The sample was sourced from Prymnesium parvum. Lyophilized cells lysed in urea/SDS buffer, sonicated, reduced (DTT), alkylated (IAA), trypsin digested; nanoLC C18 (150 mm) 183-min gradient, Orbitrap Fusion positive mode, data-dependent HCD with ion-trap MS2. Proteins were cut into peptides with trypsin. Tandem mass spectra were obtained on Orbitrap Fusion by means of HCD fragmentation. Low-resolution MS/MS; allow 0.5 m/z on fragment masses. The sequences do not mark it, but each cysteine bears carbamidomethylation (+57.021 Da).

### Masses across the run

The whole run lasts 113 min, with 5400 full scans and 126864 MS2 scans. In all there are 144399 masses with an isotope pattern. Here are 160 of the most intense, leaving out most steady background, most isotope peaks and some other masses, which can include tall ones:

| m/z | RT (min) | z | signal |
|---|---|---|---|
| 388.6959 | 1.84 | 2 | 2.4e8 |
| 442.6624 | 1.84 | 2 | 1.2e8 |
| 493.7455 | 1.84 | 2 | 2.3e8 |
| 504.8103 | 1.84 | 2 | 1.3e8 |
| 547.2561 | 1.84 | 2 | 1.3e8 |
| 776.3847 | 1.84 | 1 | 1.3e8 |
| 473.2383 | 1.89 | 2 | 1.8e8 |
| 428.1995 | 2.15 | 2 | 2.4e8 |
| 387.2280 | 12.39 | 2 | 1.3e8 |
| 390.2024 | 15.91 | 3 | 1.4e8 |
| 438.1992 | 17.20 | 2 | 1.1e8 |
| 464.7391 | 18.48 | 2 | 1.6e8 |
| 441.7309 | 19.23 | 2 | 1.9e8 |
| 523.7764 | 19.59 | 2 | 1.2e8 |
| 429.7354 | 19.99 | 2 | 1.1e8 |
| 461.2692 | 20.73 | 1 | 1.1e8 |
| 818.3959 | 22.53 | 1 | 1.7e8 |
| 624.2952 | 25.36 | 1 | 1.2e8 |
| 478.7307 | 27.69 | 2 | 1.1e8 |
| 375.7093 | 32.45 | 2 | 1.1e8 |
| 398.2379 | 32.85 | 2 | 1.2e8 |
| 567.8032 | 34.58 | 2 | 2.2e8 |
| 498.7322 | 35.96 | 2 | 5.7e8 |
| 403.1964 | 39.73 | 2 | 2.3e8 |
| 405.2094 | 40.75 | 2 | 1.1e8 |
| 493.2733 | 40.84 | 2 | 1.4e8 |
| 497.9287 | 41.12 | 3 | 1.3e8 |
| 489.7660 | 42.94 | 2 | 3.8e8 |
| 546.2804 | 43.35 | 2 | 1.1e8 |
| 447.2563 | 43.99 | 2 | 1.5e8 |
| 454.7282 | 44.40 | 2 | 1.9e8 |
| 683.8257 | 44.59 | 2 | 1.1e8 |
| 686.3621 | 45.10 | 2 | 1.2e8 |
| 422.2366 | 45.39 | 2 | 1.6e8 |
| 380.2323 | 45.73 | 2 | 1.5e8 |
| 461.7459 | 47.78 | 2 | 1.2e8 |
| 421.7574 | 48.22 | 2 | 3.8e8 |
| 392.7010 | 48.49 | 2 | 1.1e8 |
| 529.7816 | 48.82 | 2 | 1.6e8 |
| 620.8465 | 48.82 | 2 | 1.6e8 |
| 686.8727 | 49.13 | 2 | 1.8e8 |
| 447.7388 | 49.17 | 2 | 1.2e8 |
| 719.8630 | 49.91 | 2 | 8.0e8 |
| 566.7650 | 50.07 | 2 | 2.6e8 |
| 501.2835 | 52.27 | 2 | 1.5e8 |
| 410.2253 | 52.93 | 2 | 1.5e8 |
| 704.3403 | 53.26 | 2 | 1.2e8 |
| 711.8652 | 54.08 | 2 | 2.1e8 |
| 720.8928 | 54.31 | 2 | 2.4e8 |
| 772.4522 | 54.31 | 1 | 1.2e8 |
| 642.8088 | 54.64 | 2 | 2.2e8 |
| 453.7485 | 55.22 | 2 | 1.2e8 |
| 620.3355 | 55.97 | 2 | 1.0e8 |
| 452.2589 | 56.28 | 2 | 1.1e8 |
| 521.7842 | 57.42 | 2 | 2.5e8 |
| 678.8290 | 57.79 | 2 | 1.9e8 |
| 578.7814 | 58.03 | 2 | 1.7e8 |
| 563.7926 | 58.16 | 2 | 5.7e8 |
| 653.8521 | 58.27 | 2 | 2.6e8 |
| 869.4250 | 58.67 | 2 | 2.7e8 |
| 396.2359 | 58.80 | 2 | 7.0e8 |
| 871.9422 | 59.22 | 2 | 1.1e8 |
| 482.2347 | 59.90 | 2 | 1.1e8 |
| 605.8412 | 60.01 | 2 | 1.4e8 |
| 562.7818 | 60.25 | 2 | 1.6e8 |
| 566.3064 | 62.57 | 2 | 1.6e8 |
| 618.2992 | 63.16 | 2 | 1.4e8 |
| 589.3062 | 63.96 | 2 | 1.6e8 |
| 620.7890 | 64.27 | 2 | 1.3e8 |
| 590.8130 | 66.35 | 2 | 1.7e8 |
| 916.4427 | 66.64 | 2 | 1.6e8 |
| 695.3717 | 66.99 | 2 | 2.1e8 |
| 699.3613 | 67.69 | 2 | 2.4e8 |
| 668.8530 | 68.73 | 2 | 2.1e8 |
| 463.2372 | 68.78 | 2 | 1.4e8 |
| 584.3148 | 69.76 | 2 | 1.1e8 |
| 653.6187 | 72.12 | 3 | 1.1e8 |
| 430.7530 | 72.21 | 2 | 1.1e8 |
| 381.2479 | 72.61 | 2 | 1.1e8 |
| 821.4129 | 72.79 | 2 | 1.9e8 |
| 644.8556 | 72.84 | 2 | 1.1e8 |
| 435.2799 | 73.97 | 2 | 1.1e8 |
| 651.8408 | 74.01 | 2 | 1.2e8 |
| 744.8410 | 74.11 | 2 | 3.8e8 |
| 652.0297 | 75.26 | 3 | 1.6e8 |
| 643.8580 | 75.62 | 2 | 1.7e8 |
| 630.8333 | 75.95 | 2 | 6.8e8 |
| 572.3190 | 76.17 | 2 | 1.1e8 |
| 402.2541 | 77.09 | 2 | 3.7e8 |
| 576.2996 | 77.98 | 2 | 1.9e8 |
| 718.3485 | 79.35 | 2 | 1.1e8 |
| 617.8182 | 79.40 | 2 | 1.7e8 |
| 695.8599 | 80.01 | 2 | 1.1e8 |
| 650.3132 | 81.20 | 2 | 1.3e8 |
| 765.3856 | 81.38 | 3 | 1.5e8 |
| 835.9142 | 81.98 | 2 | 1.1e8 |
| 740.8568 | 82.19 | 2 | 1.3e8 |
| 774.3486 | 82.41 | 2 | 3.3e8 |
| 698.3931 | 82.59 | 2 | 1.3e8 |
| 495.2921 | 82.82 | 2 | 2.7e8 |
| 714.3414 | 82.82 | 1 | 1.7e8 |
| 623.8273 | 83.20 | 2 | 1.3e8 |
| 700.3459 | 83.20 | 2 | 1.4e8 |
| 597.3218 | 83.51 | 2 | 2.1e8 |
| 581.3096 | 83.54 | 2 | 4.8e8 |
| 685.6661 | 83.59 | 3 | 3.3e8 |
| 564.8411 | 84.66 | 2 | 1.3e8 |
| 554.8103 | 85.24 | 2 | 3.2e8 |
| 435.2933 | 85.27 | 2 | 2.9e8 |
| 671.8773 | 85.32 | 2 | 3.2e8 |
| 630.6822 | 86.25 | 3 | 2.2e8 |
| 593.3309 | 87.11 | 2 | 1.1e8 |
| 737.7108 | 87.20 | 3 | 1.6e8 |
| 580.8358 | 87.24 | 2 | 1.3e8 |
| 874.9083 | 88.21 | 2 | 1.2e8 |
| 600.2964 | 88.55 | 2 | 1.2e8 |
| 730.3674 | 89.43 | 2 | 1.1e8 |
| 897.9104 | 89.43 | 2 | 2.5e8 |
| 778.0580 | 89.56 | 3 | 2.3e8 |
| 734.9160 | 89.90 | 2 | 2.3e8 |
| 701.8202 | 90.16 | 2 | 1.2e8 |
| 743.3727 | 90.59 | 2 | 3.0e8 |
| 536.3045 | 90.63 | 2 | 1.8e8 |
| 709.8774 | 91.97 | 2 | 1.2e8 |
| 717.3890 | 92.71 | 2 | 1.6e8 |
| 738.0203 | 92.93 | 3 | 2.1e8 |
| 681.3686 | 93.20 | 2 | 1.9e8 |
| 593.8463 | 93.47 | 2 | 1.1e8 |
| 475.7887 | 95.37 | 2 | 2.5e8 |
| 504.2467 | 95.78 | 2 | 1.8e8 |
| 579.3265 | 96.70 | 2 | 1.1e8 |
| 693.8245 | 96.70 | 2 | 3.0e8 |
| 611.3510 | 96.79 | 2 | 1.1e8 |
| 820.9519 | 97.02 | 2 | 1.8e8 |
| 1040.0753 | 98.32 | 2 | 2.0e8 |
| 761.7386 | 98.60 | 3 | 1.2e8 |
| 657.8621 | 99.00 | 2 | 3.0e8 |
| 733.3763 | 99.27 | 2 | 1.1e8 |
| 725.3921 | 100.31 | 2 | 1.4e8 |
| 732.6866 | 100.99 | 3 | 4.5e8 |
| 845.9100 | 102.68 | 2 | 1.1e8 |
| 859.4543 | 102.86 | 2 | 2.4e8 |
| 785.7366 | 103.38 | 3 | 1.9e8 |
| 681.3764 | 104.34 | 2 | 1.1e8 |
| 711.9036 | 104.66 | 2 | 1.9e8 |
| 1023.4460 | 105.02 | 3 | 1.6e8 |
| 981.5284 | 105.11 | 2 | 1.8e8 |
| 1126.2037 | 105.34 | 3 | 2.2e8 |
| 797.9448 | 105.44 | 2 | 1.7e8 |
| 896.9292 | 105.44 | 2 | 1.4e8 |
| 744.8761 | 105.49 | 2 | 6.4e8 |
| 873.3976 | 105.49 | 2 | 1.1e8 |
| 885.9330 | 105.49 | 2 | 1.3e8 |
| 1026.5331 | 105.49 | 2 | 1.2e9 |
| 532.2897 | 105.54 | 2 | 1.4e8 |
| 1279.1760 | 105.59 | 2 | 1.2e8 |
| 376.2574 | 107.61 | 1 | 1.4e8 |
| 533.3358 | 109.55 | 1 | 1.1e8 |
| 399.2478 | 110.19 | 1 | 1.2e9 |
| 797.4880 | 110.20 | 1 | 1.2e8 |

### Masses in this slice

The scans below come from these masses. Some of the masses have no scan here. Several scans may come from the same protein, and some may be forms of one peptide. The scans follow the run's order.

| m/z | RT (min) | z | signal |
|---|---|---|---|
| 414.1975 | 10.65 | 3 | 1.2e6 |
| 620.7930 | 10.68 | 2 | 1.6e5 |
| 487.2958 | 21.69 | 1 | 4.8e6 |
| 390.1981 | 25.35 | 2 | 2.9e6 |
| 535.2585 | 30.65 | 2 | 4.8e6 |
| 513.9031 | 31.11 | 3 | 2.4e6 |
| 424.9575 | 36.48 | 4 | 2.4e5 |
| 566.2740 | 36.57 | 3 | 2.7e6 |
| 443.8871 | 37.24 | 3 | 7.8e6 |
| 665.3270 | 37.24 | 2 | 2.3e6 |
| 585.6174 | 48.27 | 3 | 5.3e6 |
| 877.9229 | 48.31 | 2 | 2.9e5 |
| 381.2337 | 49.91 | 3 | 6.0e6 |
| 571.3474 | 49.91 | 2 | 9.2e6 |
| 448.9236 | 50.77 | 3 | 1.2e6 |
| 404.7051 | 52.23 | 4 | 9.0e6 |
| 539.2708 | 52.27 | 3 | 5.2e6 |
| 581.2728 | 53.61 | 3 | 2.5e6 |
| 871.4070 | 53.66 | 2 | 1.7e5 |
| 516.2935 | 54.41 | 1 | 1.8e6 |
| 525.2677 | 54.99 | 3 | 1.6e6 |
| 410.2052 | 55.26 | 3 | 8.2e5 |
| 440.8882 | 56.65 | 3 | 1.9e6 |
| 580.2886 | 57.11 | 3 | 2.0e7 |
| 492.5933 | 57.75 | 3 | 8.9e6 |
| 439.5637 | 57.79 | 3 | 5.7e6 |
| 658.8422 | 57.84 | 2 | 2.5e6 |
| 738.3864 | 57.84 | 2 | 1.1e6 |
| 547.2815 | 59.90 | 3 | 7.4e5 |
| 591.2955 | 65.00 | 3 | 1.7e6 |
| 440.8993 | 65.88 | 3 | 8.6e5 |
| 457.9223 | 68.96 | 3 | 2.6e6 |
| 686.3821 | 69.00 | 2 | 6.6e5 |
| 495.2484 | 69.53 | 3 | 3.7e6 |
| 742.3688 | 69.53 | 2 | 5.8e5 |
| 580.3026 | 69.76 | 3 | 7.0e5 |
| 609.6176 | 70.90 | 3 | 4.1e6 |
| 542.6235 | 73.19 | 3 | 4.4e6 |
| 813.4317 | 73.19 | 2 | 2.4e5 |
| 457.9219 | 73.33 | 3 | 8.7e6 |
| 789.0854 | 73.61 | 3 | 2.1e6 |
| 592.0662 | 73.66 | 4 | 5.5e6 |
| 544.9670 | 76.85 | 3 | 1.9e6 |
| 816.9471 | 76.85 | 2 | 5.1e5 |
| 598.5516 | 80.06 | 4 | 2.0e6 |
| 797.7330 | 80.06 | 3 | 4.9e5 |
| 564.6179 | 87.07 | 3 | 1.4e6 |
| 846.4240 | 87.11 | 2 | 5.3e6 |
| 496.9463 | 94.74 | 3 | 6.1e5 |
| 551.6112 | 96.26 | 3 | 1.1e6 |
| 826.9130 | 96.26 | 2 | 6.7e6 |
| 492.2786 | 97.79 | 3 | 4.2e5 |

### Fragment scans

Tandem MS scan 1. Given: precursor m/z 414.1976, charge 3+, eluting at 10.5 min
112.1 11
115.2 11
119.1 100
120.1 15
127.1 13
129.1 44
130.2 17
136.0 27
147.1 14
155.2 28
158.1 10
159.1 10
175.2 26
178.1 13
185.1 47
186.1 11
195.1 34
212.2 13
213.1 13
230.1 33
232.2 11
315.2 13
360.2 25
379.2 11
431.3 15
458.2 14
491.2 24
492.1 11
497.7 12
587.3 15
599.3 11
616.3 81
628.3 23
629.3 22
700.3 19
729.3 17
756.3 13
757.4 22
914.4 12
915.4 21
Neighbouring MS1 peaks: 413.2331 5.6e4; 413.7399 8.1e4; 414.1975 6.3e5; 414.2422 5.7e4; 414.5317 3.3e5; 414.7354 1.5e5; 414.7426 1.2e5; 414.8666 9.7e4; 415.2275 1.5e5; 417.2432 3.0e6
Assignments:
y1: 175.2
y2: 232.2
y3: 360.2
y4: 491.2
y5: 628.3
y7: 756.3
y7^2: 379.2
y9: 914.4
y9^2: 458.2
b2: 230.1
y1-NH3: 158.1
b2-H2O: 212.2
b2-NH3: 213.1
What it could be:
  TQPGTGAHMQGR, probability 99%
From: DFDF domain-containing protein (AB1Y20_005389, A0AB34J635)

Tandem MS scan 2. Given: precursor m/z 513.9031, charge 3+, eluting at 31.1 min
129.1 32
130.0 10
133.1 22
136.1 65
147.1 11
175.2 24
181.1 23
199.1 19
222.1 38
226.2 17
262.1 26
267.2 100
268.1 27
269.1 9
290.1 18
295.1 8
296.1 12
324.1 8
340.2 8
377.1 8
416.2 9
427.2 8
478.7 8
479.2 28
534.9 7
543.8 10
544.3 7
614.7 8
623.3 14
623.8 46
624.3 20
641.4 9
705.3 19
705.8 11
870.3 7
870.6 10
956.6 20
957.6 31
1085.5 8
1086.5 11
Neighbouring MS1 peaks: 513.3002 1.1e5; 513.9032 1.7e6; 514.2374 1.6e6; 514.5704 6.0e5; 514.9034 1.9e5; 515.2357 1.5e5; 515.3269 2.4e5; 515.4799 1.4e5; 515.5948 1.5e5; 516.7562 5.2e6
Assignments:
y1: 175.2
y3: 416.2
y5: 641.4
y9: 956.6
y9^2: 479.2
y10: 1085.5
y11^2: 623.8
y12^2: 705.3
b2: 295.1
y5-NH3: 624.3
a2: 267.2
a3: 427.2
immonium Y: 136.1
What it could be:
  MYCESGGNKPQLR, probability 99%
From: BRK domain-containing protein (AB1Y20_013409, A0AB34IFQ7)

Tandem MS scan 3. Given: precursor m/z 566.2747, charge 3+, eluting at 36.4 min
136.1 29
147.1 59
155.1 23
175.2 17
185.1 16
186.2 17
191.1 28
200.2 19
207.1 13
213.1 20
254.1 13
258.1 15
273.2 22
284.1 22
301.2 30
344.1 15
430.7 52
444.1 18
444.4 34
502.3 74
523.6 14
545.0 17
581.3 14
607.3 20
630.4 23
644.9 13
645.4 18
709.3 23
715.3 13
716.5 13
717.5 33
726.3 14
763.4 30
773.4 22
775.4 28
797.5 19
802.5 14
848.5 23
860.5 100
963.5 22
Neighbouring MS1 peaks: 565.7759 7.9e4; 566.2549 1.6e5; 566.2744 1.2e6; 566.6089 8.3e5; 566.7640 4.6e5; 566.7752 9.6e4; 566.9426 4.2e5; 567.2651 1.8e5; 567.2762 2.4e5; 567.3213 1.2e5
Assignments:
y1: 147.1
y4: 444.4
y5: 607.3
y7: 763.4
y8: 860.5
y8^2: 430.7
y10^2: 523.6
b2: 301.2
b6: 709.3
a2: 273.2
immonium Y: 136.1
What it could be:
  HYM[+15.9949]M[+15.9949]GGKPGVYPSLK, probability 99%
From: Uncharacterized protein (AB1Y20_008393, A0AB34ISZ6)

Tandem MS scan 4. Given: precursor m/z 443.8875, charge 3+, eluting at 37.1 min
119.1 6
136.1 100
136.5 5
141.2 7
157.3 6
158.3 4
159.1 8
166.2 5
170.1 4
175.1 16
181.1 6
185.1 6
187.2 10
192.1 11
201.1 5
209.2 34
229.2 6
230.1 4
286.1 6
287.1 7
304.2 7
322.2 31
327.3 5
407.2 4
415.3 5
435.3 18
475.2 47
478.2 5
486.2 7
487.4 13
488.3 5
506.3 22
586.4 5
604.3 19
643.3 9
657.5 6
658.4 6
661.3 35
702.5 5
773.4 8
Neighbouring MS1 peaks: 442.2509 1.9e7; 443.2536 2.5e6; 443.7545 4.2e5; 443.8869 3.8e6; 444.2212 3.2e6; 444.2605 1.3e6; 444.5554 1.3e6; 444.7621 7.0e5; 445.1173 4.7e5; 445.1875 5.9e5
Assignments:
y1: 175.1
y4: 475.2
y5: 604.3
y6: 661.3
b2: 209.2
b3: 322.2
b4: 435.3
b5: 506.3
y2-H2O: 286.1
y2-NH3: 287.1
y6-H2O: 643.3
b2-NH3: 192.1
a2: 181.1
immonium Y: 136.1
What it could be:
  AHILAYGEGNER, probability 99%
From: Glutamine synthetase (AB1Y20_018970, A0AB34JR10)

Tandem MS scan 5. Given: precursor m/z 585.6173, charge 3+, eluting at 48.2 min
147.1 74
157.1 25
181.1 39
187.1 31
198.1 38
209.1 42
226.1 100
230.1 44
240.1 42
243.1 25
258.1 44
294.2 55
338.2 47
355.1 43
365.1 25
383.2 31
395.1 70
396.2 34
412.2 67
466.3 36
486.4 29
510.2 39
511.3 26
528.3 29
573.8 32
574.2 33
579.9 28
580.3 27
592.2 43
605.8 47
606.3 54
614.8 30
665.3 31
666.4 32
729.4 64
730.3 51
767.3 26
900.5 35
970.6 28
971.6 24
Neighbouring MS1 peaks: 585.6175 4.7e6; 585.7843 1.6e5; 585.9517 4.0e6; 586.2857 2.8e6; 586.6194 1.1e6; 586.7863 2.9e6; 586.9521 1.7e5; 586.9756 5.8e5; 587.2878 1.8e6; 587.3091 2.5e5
Assignments:
y1: 147.1
y2: 294.2
y5: 592.2
y6: 729.4
y6^2: 365.1
y9: 970.6
y11^2: 614.8
b2: 243.1
b5: 528.3
y5-H2O: 574.2
b7-H2O: 767.3
p-H2O^3: 579.9
What it could be:
  QNEGVQEAAVHNALM[+15.9949]K, probability 99%
From: Clathrin heavy chain (AB1Y20_005212, A0AB34J4Q6)

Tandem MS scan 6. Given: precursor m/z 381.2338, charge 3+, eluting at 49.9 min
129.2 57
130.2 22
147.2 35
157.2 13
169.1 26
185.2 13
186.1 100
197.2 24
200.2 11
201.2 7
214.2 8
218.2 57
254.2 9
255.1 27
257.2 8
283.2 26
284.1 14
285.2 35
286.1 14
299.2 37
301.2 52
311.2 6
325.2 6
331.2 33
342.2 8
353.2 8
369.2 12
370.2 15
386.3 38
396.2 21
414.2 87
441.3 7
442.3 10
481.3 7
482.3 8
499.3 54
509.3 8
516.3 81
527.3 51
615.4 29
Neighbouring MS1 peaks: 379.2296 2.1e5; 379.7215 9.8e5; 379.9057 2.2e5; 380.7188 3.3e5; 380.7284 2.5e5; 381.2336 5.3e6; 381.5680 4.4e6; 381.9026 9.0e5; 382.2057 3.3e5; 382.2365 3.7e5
Assignments:
y1: 147.2
y3: 331.2
y5: 516.3
b5^2: 257.2
b7^2: 342.2
y1-H2O: 129.2
y4-H2O: 441.3
b2-H2O: 169.1
b4-H2O: 396.2
b4 or y8^2: 414.2
y4-NH3 or b9^2: 442.3
What it could be:
  DAKVVIGQAIK, probability 95%
From: Uncharacterized protein (AB1Y20_003565, A0AB34J5M1)

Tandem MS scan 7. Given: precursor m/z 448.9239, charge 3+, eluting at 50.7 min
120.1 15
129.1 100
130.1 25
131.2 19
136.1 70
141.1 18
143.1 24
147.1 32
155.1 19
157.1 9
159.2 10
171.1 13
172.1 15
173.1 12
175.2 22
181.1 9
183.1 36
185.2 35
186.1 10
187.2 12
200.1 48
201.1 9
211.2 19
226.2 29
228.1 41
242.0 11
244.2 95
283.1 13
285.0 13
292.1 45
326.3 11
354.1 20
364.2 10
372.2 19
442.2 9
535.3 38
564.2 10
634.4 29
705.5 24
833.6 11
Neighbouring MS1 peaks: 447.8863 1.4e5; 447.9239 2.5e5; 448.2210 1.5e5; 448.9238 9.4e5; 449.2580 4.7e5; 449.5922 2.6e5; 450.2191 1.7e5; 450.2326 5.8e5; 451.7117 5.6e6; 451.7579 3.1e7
Assignments:
y1: 147.1
y2: 244.2
y3: 372.2
y4: 535.3
y5: 634.4
y6: 705.5
y8: 833.6
b2: 228.1
b6^2: 285.0
y1-H2O: 129.1
y2-H2O: 226.2
b2-NH3: 211.2
a2: 200.1
immonium Y: 136.1
What it could be:
  INLGNGAAVYKPK, probability 99%
From: Peptidyl-prolyl cis-trans isomerase (AB1Y20_006598, A0AB34J126)

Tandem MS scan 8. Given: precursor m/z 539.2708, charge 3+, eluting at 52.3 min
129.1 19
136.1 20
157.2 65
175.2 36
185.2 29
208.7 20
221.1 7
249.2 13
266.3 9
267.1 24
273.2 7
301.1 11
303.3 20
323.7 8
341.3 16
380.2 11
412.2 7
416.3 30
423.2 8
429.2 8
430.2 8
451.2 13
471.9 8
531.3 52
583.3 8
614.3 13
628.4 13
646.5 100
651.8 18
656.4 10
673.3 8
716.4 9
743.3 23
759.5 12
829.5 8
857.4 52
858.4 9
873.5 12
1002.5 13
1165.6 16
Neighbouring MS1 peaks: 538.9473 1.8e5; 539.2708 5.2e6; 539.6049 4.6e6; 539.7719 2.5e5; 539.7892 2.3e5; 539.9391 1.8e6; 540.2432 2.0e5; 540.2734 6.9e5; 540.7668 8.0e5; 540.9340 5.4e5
Assignments:
y1: 175.2
y2: 303.3
y3: 416.3
y3^2: 208.7
y4: 531.3
y4^2: 266.3
y5: 646.5
y5^2: 323.7
y6: 759.5
y6^2: 380.2
y7: 873.5
y8: 1002.5
y9: 1165.6
y9^2: 583.3
y10^2: 651.8
y11^2: 716.4
b2: 185.2
b4: 451.2
b5: 614.3
b6: 743.3
b7: 857.4
b7^2: 429.2
y5-H2O: 628.4
a4: 423.2
a7: 829.5
a2 or y1-H2O: 157.2
immonium Y: 136.1
b7 isotope: 858.4
What it could be:
  ALEHYENIDDLKR, probability 99%
From: Clathrin heavy chain (AB1Y20_005212, A0AB34J4Q6)

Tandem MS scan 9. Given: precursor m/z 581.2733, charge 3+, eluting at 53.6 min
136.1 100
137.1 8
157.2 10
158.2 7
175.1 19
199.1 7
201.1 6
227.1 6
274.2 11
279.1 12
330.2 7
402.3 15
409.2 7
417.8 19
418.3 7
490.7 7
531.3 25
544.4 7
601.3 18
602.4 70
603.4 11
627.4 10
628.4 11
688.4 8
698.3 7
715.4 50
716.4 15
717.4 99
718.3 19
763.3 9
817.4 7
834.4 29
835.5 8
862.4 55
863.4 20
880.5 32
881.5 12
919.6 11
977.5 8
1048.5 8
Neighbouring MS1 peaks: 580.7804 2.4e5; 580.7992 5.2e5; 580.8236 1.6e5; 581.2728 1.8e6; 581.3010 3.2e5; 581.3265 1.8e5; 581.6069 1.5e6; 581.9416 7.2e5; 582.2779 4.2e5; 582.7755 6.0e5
Assignments:
y1: 175.1
y2: 274.2
y3: 402.3
y4: 531.3
y5: 602.4
y6: 717.4
y7: 880.5
b2: 201.1
b5: 601.3
b6: 715.4
b7: 862.4
y1-H2O: 157.2
b6-NH3: 698.3
a7: 834.4
immonium Y: 136.1
y5 isotope: 603.4
b6 isotope: 716.4
y6 isotope: 718.3
b7 isotope: 863.4
y7 isotope: 881.5
What it could be:
  VTREDNFYDAEQVR, probability 99%
From: Clathrin heavy chain (AB1Y20_005212, A0AB34J4Q6)

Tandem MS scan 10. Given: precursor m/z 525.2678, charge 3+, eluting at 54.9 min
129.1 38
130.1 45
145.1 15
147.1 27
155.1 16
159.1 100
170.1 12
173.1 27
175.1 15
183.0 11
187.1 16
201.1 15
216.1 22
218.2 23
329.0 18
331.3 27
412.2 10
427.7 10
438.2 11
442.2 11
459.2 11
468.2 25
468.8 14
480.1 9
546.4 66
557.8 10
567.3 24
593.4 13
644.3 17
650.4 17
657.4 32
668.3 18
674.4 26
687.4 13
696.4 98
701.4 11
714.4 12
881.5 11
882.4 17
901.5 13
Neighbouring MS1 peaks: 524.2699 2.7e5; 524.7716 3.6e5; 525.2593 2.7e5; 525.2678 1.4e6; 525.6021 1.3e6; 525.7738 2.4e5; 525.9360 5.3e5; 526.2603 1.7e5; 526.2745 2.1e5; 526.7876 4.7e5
Assignments:
y1: 147.1
y2: 218.2
y3: 331.3
y4: 459.2
y5: 546.4
y6: 674.4
y11^2: 687.4
b2: 201.1
y1-H2O: 129.1
y1-NH3: 130.1
y6-NH3: 657.4
b4-H2O: 438.2
b5-H2O: 567.3
b6-H2O: 696.4
b7-H2O: 882.4
a2: 173.1
b6 or b12^2: 714.4
immonium W: 159.1
What it could be:
  EAVREEWQSQLAK, probability 99%
From: BRK domain-containing protein (AB1Y20_013409, A0AB34IFQ7)

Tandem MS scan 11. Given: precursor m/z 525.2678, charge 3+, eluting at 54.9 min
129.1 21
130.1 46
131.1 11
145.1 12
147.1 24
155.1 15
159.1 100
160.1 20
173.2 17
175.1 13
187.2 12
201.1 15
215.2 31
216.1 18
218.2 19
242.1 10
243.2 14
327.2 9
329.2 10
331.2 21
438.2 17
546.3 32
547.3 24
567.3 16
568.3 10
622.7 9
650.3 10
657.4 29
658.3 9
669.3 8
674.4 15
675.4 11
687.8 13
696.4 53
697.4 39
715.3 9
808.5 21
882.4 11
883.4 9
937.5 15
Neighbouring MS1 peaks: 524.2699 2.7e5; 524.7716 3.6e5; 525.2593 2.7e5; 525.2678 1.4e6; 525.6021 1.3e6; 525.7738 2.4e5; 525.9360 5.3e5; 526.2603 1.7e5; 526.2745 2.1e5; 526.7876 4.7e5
The same precursor as scan 10 and at about the same time. Shared peaks include that scan's b2, y1, y2, y3, y5, y6 and y11^2.
Assignments:
y1: 147.1
y2: 218.2
y3: 331.2
y5: 546.3
y6: 674.4
y11^2: 687.8
b2: 201.1
y1-H2O: 129.1
y1-NH3: 130.1
b4-H2O: 438.2
b5-H2O: 567.3
b6-H2O: 696.4
b7-H2O: 882.4
a2: 173.2
immonium W: 159.1
What it could be:
  EAVREEWQSQLAK, probability 99%
From: BRK domain-containing protein (AB1Y20_013409, A0AB34IFQ7)

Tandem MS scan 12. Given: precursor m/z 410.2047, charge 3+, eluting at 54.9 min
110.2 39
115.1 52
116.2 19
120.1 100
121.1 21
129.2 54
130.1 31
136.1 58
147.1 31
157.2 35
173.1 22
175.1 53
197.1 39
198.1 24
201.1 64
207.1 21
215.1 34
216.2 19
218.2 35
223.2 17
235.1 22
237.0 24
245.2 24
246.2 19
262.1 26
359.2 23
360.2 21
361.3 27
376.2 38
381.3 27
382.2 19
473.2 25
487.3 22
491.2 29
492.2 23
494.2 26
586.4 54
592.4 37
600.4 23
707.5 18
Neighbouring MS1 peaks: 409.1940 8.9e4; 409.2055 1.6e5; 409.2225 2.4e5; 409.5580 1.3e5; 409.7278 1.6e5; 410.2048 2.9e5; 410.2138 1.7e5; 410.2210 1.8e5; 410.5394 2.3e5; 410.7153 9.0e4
Assignments:
y1: 175.1
y2: 262.1
y3: 376.2
y4: 491.2
y10^2: 586.4
b4: 381.3
b5: 494.2
y1-H2O: 157.2
y4-H2O: 473.2
y3-NH3 or y6-H2O^2: 359.2
immonium H: 110.2
immonium F: 120.1
What it could be:
  GSVHIPFDNSR, probability 95%
From: BRK domain-containing protein (AB1Y20_013409, A0AB34IFQ7)

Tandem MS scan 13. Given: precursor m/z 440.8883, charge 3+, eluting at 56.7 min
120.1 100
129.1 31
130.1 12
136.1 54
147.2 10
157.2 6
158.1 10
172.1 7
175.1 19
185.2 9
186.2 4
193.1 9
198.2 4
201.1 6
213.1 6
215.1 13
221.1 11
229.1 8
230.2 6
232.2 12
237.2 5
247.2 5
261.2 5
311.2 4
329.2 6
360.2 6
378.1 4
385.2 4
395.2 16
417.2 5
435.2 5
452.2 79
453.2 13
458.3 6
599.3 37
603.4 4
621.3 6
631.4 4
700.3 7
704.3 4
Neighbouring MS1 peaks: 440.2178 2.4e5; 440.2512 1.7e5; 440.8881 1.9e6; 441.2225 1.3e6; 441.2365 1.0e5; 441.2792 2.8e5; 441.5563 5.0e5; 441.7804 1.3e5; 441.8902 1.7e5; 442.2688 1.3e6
Assignments:
y1: 175.1
y2: 232.2
y3: 395.2
y3^2: 198.2
y4: 452.2
y5: 599.3
y6: 700.3
b3: 329.2
b4: 458.3
b5: 621.3
y1-NH3: 158.1
y2-NH3: 215.1
y3-NH3: 378.1
b2-NH3: 213.1
b5-H2O: 603.4
immonium F: 120.1
immonium Y: 136.1
y4 isotope: 453.2
What it could be:
  TKVEYTFGYGR, probability 99%
From: Uncharacterized protein (AB1Y20_011558, A0AB34IJH0)

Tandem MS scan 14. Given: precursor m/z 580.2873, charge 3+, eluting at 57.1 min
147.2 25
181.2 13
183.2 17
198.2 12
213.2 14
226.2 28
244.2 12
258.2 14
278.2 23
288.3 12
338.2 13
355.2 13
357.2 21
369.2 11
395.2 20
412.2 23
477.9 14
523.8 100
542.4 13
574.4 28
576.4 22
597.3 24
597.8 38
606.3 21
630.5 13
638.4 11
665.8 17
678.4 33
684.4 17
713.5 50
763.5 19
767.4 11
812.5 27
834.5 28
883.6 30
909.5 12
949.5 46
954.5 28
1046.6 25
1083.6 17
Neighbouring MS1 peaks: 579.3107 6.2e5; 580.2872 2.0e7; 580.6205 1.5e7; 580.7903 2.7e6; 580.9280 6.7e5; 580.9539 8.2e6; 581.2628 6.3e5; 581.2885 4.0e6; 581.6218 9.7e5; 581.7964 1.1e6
Against scan 5, this peptide measures about 15.99 Da lighter. Recurring here: scan 5's y1. Shifted by that mass, divided by the ion's charge: scan 5's y2 to 278.2, y5 to 576.4, y6 to 713.5, y9 to 954.5, y11^2 to 606.3.
Assignments:
y1: 147.2
y2: 278.2
y5: 576.4
y6: 713.5
y7: 812.5
y8: 883.6
y9: 954.5
y9^2: 477.9
y10: 1083.6
y10^2: 542.4
y11^2: 606.3
y13^2: 684.4
b2-NH3: 226.2
b3-NH3: 355.2
b4-NH3: 412.2
b6-H2O: 638.4
b7-H2O: 767.4
b9-H2O: 909.5
b12-H2O^2: 630.5
What it could be:
  QNEGVQEAAVHNALMK, probability 99%
From: Clathrin heavy chain (AB1Y20_005212, A0AB34J4Q6)

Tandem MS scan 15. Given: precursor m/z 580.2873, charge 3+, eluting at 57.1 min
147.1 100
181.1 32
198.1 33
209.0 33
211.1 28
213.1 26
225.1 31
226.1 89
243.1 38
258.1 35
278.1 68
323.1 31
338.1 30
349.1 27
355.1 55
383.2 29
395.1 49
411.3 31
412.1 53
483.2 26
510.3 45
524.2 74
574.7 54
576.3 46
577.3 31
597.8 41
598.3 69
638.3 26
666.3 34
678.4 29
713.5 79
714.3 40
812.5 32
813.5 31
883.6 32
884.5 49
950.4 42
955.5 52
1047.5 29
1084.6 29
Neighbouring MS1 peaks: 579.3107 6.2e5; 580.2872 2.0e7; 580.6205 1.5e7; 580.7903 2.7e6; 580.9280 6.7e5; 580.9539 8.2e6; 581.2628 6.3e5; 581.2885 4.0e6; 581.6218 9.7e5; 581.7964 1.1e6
Same precursor as scan 14 and at about the same time. The peaks in common include scan 14's y1, y2, y5, y6, y7 and y8.
Assignments:
y1: 147.1
y2: 278.1
y5: 576.3
y6: 713.5
y7: 812.5
y8: 883.6
b2: 243.1
b5-H2O: 510.3
b6-H2O: 638.3
y6 isotope: 714.3
What it could be:
  QNEGVQEAAVHNALMK, probability 90%
From: Clathrin heavy chain (AB1Y20_005212, A0AB34J4Q6)

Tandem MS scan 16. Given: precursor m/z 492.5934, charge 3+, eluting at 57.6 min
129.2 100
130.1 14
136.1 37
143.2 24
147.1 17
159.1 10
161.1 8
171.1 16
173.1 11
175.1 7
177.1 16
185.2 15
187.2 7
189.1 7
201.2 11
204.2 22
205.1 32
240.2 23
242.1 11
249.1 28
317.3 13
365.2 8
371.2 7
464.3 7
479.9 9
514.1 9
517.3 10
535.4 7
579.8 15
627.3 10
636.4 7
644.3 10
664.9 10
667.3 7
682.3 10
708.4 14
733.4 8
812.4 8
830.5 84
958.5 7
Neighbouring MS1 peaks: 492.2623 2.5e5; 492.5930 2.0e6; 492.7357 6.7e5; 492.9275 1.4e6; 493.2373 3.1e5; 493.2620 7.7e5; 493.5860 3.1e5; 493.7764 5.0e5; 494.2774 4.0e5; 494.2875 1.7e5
Assignments:
y1: 147.1
y2: 204.2
y3: 317.3
y3^2: 159.1
y5: 517.3
y7: 733.4
y9: 958.5
y9^2: 479.9
y11^2: 579.8
y12^2: 636.4
y13^2: 664.9
b2: 205.1
y1-H2O: 129.2
y10-H2O^2: 535.4
y12-H2O^2: 627.3
b4-H2O: 371.2
a2: 177.1
y8 or b8: 830.5
What it could be:
  FGIAEKPSEAELGK, probability 99%
From: Rab GDP dissociation inhibitor (AB1Y20_017789, A0AB34JPE9)

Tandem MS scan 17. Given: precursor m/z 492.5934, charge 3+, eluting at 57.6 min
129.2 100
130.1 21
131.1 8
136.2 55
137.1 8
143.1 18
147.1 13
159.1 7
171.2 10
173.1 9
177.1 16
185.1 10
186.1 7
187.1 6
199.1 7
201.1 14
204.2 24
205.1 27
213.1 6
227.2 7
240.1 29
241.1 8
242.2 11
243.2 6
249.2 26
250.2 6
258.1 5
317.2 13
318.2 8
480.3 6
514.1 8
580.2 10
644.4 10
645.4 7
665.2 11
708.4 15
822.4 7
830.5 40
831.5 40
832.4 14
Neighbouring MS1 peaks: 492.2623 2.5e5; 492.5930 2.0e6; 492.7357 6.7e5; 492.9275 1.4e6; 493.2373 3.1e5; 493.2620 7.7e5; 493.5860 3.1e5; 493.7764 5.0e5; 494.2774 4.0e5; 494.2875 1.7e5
The same precursor as scan 16 and at about the same time. Shared peaks include that scan's b2, y1, y2, y3 and y3^2.
Assignments:
y1: 147.1
y2: 204.2
y3: 317.2
y3^2: 159.1
b2: 205.1
y1-H2O: 129.2
a2: 177.1
b11^2 or y11^2: 580.2
y13^2 or b13^2: 665.2
b8 or y8: 830.5
What it could be:
  FGIAEKPSEAELGK, probability 99%
From: Rab GDP dissociation inhibitor (AB1Y20_017789, A0AB34JPE9)

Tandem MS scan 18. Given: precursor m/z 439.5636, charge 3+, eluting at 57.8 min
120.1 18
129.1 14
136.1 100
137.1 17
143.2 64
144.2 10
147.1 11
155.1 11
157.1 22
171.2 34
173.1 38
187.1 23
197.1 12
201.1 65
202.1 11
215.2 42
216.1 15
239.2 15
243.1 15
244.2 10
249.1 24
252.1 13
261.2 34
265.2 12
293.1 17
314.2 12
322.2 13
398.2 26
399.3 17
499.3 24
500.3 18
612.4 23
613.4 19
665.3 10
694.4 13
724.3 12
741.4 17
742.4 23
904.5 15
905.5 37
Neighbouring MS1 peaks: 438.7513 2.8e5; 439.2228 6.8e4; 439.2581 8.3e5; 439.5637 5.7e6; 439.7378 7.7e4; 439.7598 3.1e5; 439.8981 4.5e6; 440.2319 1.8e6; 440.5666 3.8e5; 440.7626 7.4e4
Assignments:
y1: 147.1
y2: 261.2
y3: 398.2
y4: 499.3
y5: 612.4
y6: 741.4
y7: 904.5
b2: 171.2
y1-H2O: 129.1
y2-H2O: 243.1
a2: 143.2
immonium Y: 136.1
What it could be:
  VAELYELTHNK, probability 99%
From: Annexin (AB1Y20_001796, A0AB34KEK0)

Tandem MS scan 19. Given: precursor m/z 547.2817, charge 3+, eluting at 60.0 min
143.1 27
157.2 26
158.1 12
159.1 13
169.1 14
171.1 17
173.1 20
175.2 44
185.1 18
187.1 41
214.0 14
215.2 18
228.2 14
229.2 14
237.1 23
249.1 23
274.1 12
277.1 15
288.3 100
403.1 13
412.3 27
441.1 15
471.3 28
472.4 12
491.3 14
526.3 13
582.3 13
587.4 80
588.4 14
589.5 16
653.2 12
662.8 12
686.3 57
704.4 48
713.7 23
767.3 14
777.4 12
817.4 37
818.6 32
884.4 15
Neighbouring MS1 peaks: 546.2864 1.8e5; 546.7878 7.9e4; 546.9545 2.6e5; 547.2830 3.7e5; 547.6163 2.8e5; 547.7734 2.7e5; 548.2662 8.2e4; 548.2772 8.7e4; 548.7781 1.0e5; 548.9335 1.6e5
Assignments:
y1: 175.2
y2: 288.3
y3: 403.1
y5: 589.5
y6: 704.4
y7: 817.4
b5: 587.4
b6: 686.3
b7^2: 412.3
b9^2: 526.3
y1-H2O: 157.2
b5 isotope: 588.4
What it could be:
  RTLTDVHIDGEDLR, probability 99%
From: BRK domain-containing protein (AB1Y20_013409, A0AB34IFQ7)

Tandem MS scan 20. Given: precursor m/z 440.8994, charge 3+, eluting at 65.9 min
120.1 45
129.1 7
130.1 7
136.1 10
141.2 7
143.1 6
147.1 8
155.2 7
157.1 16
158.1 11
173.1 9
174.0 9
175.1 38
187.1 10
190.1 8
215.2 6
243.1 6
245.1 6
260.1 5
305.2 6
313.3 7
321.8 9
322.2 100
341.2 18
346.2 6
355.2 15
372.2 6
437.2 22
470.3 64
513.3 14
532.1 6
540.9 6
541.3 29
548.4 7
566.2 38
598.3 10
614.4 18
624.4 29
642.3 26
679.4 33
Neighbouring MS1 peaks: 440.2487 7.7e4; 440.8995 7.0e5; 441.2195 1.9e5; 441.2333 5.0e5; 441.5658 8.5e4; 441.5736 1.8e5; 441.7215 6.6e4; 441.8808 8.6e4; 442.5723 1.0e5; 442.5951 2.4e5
Assignments:
y1: 175.1
y2: 322.2
y3: 437.2
y4: 566.2
y5: 679.4
b3: 341.2
b4: 470.3
b5: 541.3
b6: 642.3
b6^2: 321.8
y1-H2O: 157.1
y2-NH3: 305.2
b6-H2O: 624.4
a1: 129.1
immonium F: 120.1
What it could be:
  RLAEATLEDFR, probability 99%
From: BRK domain-containing protein (AB1Y20_013409, A0AB34IFQ7)

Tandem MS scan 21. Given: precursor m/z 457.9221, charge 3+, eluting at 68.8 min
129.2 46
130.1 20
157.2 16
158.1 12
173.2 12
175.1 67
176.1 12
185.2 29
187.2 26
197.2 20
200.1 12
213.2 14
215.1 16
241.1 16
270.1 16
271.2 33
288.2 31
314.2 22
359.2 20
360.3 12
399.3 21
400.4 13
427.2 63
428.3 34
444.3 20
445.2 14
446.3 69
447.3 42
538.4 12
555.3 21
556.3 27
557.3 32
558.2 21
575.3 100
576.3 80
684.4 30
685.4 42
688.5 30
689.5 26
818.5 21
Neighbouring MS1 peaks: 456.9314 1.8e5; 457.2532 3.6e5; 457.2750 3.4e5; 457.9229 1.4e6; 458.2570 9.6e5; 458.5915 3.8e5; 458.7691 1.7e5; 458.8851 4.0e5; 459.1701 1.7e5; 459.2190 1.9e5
Assignments:
y1: 175.1
y2: 288.2
y3: 359.2
y4: 446.3
y5: 575.3
y6: 688.5
b2: 200.1
b3^2: 129.2
b4: 314.2
b5: 427.2
b6: 555.3
b7: 684.4
y1-H2O: 157.2
y2-NH3: 271.2
b6-NH3: 538.4
b8^2 or a5: 399.3
What it could be:
  KAGGIQEIESAIR, probability 99%
From: Glutamine synthetase (AB1Y20_018970, A0AB34JR10)

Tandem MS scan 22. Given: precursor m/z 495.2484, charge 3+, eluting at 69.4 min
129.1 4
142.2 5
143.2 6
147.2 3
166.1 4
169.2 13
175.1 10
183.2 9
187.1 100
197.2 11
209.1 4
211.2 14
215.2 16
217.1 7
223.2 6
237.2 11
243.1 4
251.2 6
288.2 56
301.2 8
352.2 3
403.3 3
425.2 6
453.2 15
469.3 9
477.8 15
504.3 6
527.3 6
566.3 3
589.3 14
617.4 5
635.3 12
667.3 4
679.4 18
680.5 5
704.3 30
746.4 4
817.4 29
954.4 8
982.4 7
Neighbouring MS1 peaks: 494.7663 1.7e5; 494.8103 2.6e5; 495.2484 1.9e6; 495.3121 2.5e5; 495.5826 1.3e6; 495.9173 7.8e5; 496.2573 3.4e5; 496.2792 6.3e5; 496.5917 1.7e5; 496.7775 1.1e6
Compared with scan 19, the neutral mass is about 156.10 Da lighter. Recurring here: scan 19's y1, y2, y3, y5, y6 and y7.
Assignments:
y1: 175.1
y2: 288.2
y3: 403.3
y5: 589.3
y6: 704.3
y7: 817.4
y8: 954.4
y8^2: 477.8
y9^2: 527.3
y11^2: 635.3
b2: 215.2
b6: 667.3
b2-H2O: 197.2
a2: 187.1
What it could be:
  TLTDVHIDGEDLR, probability 99%
From: BRK domain-containing protein (AB1Y20_013409, A0AB34IFQ7)

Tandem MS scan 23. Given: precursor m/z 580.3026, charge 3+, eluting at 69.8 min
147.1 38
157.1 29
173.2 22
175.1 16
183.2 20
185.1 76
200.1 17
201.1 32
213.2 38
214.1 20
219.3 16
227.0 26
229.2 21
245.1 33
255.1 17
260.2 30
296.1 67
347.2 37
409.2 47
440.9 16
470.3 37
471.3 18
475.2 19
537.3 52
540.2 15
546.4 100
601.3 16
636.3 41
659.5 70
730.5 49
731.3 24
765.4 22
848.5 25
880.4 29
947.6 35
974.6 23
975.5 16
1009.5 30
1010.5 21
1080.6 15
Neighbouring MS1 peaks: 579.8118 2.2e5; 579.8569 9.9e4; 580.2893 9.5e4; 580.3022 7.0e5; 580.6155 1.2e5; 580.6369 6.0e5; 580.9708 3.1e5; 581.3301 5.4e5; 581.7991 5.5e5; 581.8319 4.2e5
Assignments:
y1: 147.1
y2: 260.2
y3: 347.2
y4: 475.2
y5: 546.4
y6: 659.5
y7: 730.5
y9: 974.6
b3: 296.1
b4: 409.2
b5: 537.3
b6: 636.3
b7: 765.4
b8: 880.4
b8^2: 440.9
b9: 1009.5
b10: 1080.6
y7 isotope: 731.3
y9 isotope: 975.5
b9 isotope: 1010.5
What it could be:
  ASHIQVEDEALAQSLK, probability 99%
From: Peptidyl-prolyl cis-trans isomerase (AB1Y20_006598, A0AB34J126)

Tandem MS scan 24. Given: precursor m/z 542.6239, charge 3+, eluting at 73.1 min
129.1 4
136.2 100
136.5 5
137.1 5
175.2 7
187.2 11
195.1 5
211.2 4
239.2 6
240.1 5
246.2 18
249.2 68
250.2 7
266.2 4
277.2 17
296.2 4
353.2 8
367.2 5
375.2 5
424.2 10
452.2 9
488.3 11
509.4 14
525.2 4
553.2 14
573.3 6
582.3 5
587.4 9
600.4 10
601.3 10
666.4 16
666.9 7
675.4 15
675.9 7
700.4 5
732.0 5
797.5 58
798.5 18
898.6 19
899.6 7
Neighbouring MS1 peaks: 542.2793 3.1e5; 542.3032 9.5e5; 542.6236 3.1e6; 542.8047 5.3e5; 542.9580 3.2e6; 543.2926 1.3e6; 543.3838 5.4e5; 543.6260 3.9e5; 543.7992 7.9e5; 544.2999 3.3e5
Assignments:
y1: 175.2
y2: 246.2
y3: 375.2
y4: 488.3
y5: 587.4
y6: 700.4
y7: 797.5
y8: 898.6
y11^2: 582.3
y13^2: 675.4
y14^2: 732.0
b2: 277.2
y9-H2O^2: 509.4
y13-H2O^2: 666.4
a2: 249.2
immonium Y: 136.2
y7 isotope: 798.5
y8 isotope: 899.6
What it could be:
  YLADAGHTPLVLEAR, probability 99%
From: Amine oxidase (AB1Y20_001059, A0AB34KAK0)

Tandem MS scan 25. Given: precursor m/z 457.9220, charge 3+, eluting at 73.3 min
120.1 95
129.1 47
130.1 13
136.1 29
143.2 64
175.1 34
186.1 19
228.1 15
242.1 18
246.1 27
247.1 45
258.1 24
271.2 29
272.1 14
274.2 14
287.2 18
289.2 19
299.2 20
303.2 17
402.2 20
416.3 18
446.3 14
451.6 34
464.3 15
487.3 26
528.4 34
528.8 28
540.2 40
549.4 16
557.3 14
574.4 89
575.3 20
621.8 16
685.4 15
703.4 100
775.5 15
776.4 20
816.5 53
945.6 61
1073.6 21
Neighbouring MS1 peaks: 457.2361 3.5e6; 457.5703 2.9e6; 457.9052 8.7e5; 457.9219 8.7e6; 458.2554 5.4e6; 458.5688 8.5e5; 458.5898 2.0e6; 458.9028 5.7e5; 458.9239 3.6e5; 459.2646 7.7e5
Assignments:
y2: 303.2
y3: 416.3
y4: 487.3
y5: 574.4
y6: 703.4
y7: 816.5
y8: 945.6
y9: 1073.6
b2: 129.1
b3: 186.1
b4: 299.2
y5-NH3: 557.3
y8-H2O^2: 464.3
a4: 271.2
y5 isotope: 575.3
What it could be:
  AGGIQEIESAIRK, probability 99%
From: Glutamine synthetase (AB1Y20_018970, A0AB34JR10)

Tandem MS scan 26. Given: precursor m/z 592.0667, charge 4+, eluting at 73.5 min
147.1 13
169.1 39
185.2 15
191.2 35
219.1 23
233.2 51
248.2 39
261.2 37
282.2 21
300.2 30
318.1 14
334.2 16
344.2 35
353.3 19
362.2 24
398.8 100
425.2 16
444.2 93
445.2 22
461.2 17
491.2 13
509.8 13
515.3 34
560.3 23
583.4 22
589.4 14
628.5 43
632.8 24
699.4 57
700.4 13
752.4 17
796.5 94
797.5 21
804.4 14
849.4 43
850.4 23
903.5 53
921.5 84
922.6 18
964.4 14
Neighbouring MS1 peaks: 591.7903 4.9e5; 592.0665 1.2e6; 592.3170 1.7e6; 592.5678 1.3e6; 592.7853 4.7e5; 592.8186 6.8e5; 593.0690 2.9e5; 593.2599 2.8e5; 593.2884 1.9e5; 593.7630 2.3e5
Assignments:
y1: 147.1
y2: 248.2
y4: 444.2
y5: 515.3
y6: 628.5
y7: 699.4
y8: 796.5
y8^2: 398.8
b2: 261.2
b8: 921.5
b8^2: 461.2
b9^2: 509.8
b7-H2O: 804.4
b8-H2O: 903.5
b11-H2O^2: 632.8
a2: 233.2
y4 isotope: 445.2
y7 isotope: 700.4
y8 isotope: 797.5
b8 isotope: 922.6
What it could be:
  IFLHHSSVPYTESAPALAPVTK, probability 90%
From: Uncharacterized protein (AB1Y20_011558, A0AB34IJH0)

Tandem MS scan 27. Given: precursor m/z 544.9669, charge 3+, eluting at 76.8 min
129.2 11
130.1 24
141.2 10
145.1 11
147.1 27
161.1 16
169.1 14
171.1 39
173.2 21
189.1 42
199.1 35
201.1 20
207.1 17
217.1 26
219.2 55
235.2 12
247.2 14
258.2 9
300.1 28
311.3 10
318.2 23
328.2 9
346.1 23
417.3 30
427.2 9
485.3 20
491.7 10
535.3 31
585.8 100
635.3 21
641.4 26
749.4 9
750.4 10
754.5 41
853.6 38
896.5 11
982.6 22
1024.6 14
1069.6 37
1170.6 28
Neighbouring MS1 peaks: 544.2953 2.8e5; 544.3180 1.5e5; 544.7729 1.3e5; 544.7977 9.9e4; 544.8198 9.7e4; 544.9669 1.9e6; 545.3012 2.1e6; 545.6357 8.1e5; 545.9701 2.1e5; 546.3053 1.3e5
Assignments:
y1: 147.1
y4: 485.3
y5: 641.4
y6: 754.5
y7: 853.6
y7^2: 427.2
y8: 982.6
y8^2: 491.7
y9: 1069.6
y9^2: 535.3
y10: 1170.6
y10^2: 585.8
y11^2: 635.3
b2: 217.1
y1-NH3: 130.1
y2-NH3: 258.2
b2-H2O: 199.1
b3-H2O: 346.1
a2: 189.1
y1-H2O or y2-H2O^2: 129.2
What it could be:
  ESFVTSEVIRPLQK, probability 99%
From: BRK domain-containing protein (AB1Y20_013409, A0AB34IFQ7)

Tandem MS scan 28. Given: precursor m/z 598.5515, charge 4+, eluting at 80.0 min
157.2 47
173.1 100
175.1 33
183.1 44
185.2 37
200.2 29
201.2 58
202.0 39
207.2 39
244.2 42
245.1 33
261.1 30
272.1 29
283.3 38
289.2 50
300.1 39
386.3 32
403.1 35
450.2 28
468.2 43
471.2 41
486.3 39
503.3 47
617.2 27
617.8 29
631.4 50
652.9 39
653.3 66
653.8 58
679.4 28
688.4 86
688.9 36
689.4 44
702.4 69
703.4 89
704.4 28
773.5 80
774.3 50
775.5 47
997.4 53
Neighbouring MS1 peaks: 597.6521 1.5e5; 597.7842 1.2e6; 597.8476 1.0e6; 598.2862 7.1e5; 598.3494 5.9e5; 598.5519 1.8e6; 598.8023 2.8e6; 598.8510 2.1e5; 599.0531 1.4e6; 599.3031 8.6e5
Assignments:
y3: 289.2
y5: 503.3
y6: 631.4
y7: 702.4
y8: 773.5
b11^2: 617.2
y3-NH3: 272.1
a2 or y2-H2O: 200.2
y8 isotope: 774.3
What it could be:
  VKADRDEASPYAAMLAAQDVAAK, probability 90%
From: 40S ribosomal protein S14 (AB1Y20_021180, A0AB34JHK8)

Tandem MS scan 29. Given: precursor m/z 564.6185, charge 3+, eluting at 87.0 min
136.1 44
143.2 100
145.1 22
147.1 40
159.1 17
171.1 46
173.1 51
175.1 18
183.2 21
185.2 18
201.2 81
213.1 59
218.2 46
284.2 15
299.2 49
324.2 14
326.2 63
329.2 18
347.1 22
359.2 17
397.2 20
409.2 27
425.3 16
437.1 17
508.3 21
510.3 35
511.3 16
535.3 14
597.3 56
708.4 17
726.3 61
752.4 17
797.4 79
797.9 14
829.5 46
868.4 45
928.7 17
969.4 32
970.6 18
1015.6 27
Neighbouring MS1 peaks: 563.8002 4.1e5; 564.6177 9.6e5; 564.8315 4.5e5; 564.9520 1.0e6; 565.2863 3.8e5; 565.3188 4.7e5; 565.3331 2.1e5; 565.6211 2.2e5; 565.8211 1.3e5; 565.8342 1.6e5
Assignments:
y1: 147.1
y2: 218.2
y3: 347.1
y4: 510.3
y5: 597.3
y6: 726.3
y7: 797.4
y8: 868.4
y9: 969.4
y10^2: 535.3
b2: 171.1
b3: 299.2
y3-H2O: 329.2
y6-H2O: 708.4
y14-H2O^2: 752.4
a2: 143.2
immonium Y: 136.1
y9 isotope: 970.6
What it could be:
  AVQPDIVTAAESYEAK, probability 99%
From: Amine oxidase (AB1Y20_001059, A0AB34KAK0)

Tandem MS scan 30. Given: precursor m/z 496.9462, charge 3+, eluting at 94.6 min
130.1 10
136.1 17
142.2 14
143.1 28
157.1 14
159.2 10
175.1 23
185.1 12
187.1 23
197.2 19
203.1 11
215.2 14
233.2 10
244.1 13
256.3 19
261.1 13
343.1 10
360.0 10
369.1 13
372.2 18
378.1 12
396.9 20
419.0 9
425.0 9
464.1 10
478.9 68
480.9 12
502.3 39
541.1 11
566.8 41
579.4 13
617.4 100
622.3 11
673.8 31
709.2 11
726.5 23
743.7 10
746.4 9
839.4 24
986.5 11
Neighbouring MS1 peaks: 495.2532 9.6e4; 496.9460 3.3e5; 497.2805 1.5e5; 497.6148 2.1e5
Assignments:
y1: 175.1
y3: 369.1
y3^2: 185.1
y6^2: 372.2
y8^2: 502.3
y9^2: 566.8
y10^2: 617.4
y11^2: 673.8
y12^2: 709.2
b2: 143.1
b3: 256.3
b7: 746.4
y1-H2O: 157.1
y5-NH3: 579.4
What it could be:
  AALTEFLFARPPR, probability 99%
From: Annexin (AB1Y20_001796, A0AB34KEK0)

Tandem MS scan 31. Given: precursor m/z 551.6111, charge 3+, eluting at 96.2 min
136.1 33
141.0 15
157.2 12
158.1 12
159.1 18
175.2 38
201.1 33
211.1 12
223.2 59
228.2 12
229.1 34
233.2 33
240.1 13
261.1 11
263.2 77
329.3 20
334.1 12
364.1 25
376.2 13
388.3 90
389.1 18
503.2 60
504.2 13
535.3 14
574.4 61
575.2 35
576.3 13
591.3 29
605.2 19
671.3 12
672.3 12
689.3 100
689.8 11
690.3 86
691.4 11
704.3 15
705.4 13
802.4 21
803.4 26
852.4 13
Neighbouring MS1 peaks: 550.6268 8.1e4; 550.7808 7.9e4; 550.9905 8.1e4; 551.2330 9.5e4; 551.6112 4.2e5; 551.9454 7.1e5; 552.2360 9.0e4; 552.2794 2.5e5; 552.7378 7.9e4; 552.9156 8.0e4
Assignments:
y1: 175.2
y4: 388.3
y5: 503.2
y6: 574.4
y7: 689.3
y8: 802.4
b2: 228.2
b5: 591.3
b6: 704.3
y1-NH3: 158.1
y7-H2O: 671.3
y7-NH3: 672.3
b2-NH3: 211.1
immonium Y: 136.1
y4 isotope: 389.1
y5 isotope: 504.2
What it could be:
  VQAEYLFIDADGGVR, probability 99%
From: Glutamine synthetase (AB1Y20_018970, A0AB34JR10)

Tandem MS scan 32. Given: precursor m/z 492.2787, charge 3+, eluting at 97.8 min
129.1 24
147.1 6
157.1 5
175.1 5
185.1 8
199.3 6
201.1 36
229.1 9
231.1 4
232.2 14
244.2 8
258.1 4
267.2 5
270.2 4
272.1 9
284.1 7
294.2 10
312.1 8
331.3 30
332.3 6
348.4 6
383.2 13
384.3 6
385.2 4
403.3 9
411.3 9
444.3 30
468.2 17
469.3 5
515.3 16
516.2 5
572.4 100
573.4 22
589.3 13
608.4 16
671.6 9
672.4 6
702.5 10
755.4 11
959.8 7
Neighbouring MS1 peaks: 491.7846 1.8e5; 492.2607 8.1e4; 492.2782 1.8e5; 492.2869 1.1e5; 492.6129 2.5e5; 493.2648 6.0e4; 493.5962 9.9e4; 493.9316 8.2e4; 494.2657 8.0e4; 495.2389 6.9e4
Assignments:
y1: 147.1
y6: 589.3
y7: 702.5
y10: 959.8
b11^2: 572.4
y1-H2O: 129.1
y2-NH3: 258.1
b2-H2O: 272.1
b7-H2O: 755.4
y4 or b3: 403.3
What it could be:
  ECLLSGLLSVAGKK, probability 90%
From: Rab GDP dissociation inhibitor (AB1Y20_017789, A0AB34JPE9)

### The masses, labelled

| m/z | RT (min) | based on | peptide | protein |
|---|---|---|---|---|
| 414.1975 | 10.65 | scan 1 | TQPGTGAHMQGR | DFDF domain-containing protein (A0AB34J635) |
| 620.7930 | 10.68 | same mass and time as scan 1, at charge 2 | TQPGTGAHMQGR | DFDF domain-containing protein (A0AB34J635) |
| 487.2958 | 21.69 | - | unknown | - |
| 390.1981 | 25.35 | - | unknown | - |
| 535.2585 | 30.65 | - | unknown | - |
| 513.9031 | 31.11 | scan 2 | MYCESGGNKPQLR | BRK domain-containing protein (A0AB34IFQ7) |
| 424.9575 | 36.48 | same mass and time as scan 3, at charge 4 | HYM[+15.9949]M[+15.9949]GGKPGVYPSLK | Uncharacterized protein (A0AB34ISZ6) |
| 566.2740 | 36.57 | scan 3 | HYM[+15.9949]M[+15.9949]GGKPGVYPSLK | Uncharacterized protein (A0AB34ISZ6) |
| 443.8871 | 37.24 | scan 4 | AHILAYGEGNER | Glutamine synthetase (A0AB34JR10) |
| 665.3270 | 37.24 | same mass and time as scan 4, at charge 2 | AHILAYGEGNER | Glutamine synthetase (A0AB34JR10) |
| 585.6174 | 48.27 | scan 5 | QNEGVQEAAVHNALM[+15.9949]K | Clathrin heavy chain (A0AB34J4Q6) |
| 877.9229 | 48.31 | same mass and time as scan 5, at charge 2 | QNEGVQEAAVHNALM[+15.9949]K | Clathrin heavy chain (A0AB34J4Q6) |
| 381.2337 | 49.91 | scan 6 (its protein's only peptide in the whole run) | DAKVVIGQAIK | Uncharacterized protein (A0AB34J5M1) (rests on one peptide) |
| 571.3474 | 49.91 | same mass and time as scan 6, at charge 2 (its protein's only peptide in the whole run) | DAKVVIGQAIK | Uncharacterized protein (A0AB34J5M1) (rests on one peptide) |
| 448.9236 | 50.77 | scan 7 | INLGNGAAVYKPK | Peptidyl-prolyl cis-trans isomerase (A0AB34J126) |
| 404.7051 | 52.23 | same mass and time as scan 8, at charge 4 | ALEHYENIDDLKR | Clathrin heavy chain (A0AB34J4Q6) |
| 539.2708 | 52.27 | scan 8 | ALEHYENIDDLKR | Clathrin heavy chain (A0AB34J4Q6) |
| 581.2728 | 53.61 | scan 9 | VTREDNFYDAEQVR | Clathrin heavy chain (A0AB34J4Q6) |
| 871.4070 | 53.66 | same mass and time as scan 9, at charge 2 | VTREDNFYDAEQVR | Clathrin heavy chain (A0AB34J4Q6) |
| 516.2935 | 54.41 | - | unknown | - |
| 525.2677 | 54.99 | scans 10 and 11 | EAVREEWQSQLAK | BRK domain-containing protein (A0AB34IFQ7) |
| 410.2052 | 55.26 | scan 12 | GSVHIPFDNSR | BRK domain-containing protein (A0AB34IFQ7) |
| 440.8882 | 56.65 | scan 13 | TKVEYTFGYGR | Uncharacterized protein (A0AB34IJH0) |
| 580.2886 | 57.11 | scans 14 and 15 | QNEGVQEAAVHNALMK | Clathrin heavy chain (A0AB34J4Q6) |
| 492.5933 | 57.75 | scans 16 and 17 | FGIAEKPSEAELGK | Rab GDP dissociation inhibitor (A0AB34JPE9) |
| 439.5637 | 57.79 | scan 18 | VAELYELTHNK | Annexin (A0AB34KEK0) |
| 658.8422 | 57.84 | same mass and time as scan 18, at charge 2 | VAELYELTHNK | Annexin (A0AB34KEK0) |
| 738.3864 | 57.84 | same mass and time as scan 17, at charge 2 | FGIAEKPSEAELGK | Rab GDP dissociation inhibitor (A0AB34JPE9) |
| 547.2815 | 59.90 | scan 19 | RTLTDVHIDGEDLR | BRK domain-containing protein (A0AB34IFQ7) |
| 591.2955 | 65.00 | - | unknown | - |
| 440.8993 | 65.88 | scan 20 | RLAEATLEDFR | BRK domain-containing protein (A0AB34IFQ7) |
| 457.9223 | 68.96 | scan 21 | KAGGIQEIESAIR | Glutamine synthetase (A0AB34JR10) |
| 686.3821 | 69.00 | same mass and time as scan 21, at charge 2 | KAGGIQEIESAIR | Glutamine synthetase (A0AB34JR10) |
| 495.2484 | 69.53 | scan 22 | TLTDVHIDGEDLR | BRK domain-containing protein (A0AB34IFQ7) |
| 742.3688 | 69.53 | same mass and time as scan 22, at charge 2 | TLTDVHIDGEDLR | BRK domain-containing protein (A0AB34IFQ7) |
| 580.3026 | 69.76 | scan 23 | ASHIQVEDEALAQSLK | Peptidyl-prolyl cis-trans isomerase (A0AB34J126) |
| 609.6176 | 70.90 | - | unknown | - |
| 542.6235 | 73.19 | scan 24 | YLADAGHTPLVLEAR | Amine oxidase (A0AB34KAK0) |
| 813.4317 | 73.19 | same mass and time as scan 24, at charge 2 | YLADAGHTPLVLEAR | Amine oxidase (A0AB34KAK0) |
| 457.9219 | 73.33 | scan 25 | AGGIQEIESAIRK | Glutamine synthetase (A0AB34JR10) |
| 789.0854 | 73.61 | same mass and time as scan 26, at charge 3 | IFLHHSSVPYTESAPALAPVTK | Uncharacterized protein (A0AB34IJH0) |
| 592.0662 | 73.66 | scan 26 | IFLHHSSVPYTESAPALAPVTK | Uncharacterized protein (A0AB34IJH0) |
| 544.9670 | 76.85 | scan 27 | ESFVTSEVIRPLQK | BRK domain-containing protein (A0AB34IFQ7) |
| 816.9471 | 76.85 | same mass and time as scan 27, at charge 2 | ESFVTSEVIRPLQK | BRK domain-containing protein (A0AB34IFQ7) |
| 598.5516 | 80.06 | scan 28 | VKADRDEASPYAAMLAAQDVAAK | 40S ribosomal protein S14 (A0AB34JHK8) |
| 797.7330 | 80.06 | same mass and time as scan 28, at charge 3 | VKADRDEASPYAAMLAAQDVAAK | 40S ribosomal protein S14 (A0AB34JHK8) |
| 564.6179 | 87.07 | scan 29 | AVQPDIVTAAESYEAK | Amine oxidase (A0AB34KAK0) |
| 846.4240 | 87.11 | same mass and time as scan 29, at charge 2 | AVQPDIVTAAESYEAK | Amine oxidase (A0AB34KAK0) |
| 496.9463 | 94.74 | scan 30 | AALTEFLFARPPR | Annexin (A0AB34KEK0) |
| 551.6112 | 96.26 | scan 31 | VQAEYLFIDADGGVR | Glutamine synthetase (A0AB34JR10) |
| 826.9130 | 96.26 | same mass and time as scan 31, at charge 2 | VQAEYLFIDADGGVR | Glutamine synthetase (A0AB34JR10) |
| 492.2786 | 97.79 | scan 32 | ECLLSGLLSVAGKK | Rab GDP dissociation inhibitor (A0AB34JPE9) |

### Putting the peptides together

- Scans 2, 10, 11, 12, 19, 20, 22 and 27: 7 peptides of BRK domain-containing protein (AB1Y20_013409, A0AB34IFQ7). These scans cover residues 55-65, 479-491, 1063-1076, 1140-1152, 1268-1281 and 1445-1455 of its 1529 residues.
- Scans 4, 21, 25 and 31: 4 peptides of Glutamine synthetase (AB1Y20_018970, A0AB34JR10). These scans cover residues 52-66, 288-301 and 308-319 of its 398 residues.
- Scans 5, 8, 9, 14 and 15: 3 peptides of Clathrin heavy chain (AB1Y20_005212, A0AB34J4Q6). These scans cover residues 27-39, 148-161 and 267-282 of its 1069 residues.
- Scans 7 and 23: 2 peptides of Peptidyl-prolyl cis-trans isomerase (AB1Y20_006598, A0AB34J126). These scans cover residues 65-80 and 134-146 of its 231 residues.
- Scans 13 and 26: 2 peptides of Uncharacterized protein (AB1Y20_011558, A0AB34IJH0). These scans cover residues 543-564 and 691-701 of its 720 residues.
- Scans 16, 17 and 32: 2 peptides of Rab GDP dissociation inhibitor (AB1Y20_017789, A0AB34JPE9). These scans cover residues 23-36 and 62-75 of its 475 residues.
- Scans 18 and 30: 2 peptides of Annexin (AB1Y20_001796, A0AB34KEK0). These scans cover residues 283-293 and 525-537 of its 957 residues.
- Scans 24 and 29: 2 peptides of Amine oxidase (AB1Y20_001059, A0AB34KAK0). These scans cover residues 88-102 and 552-567 of its 621 residues.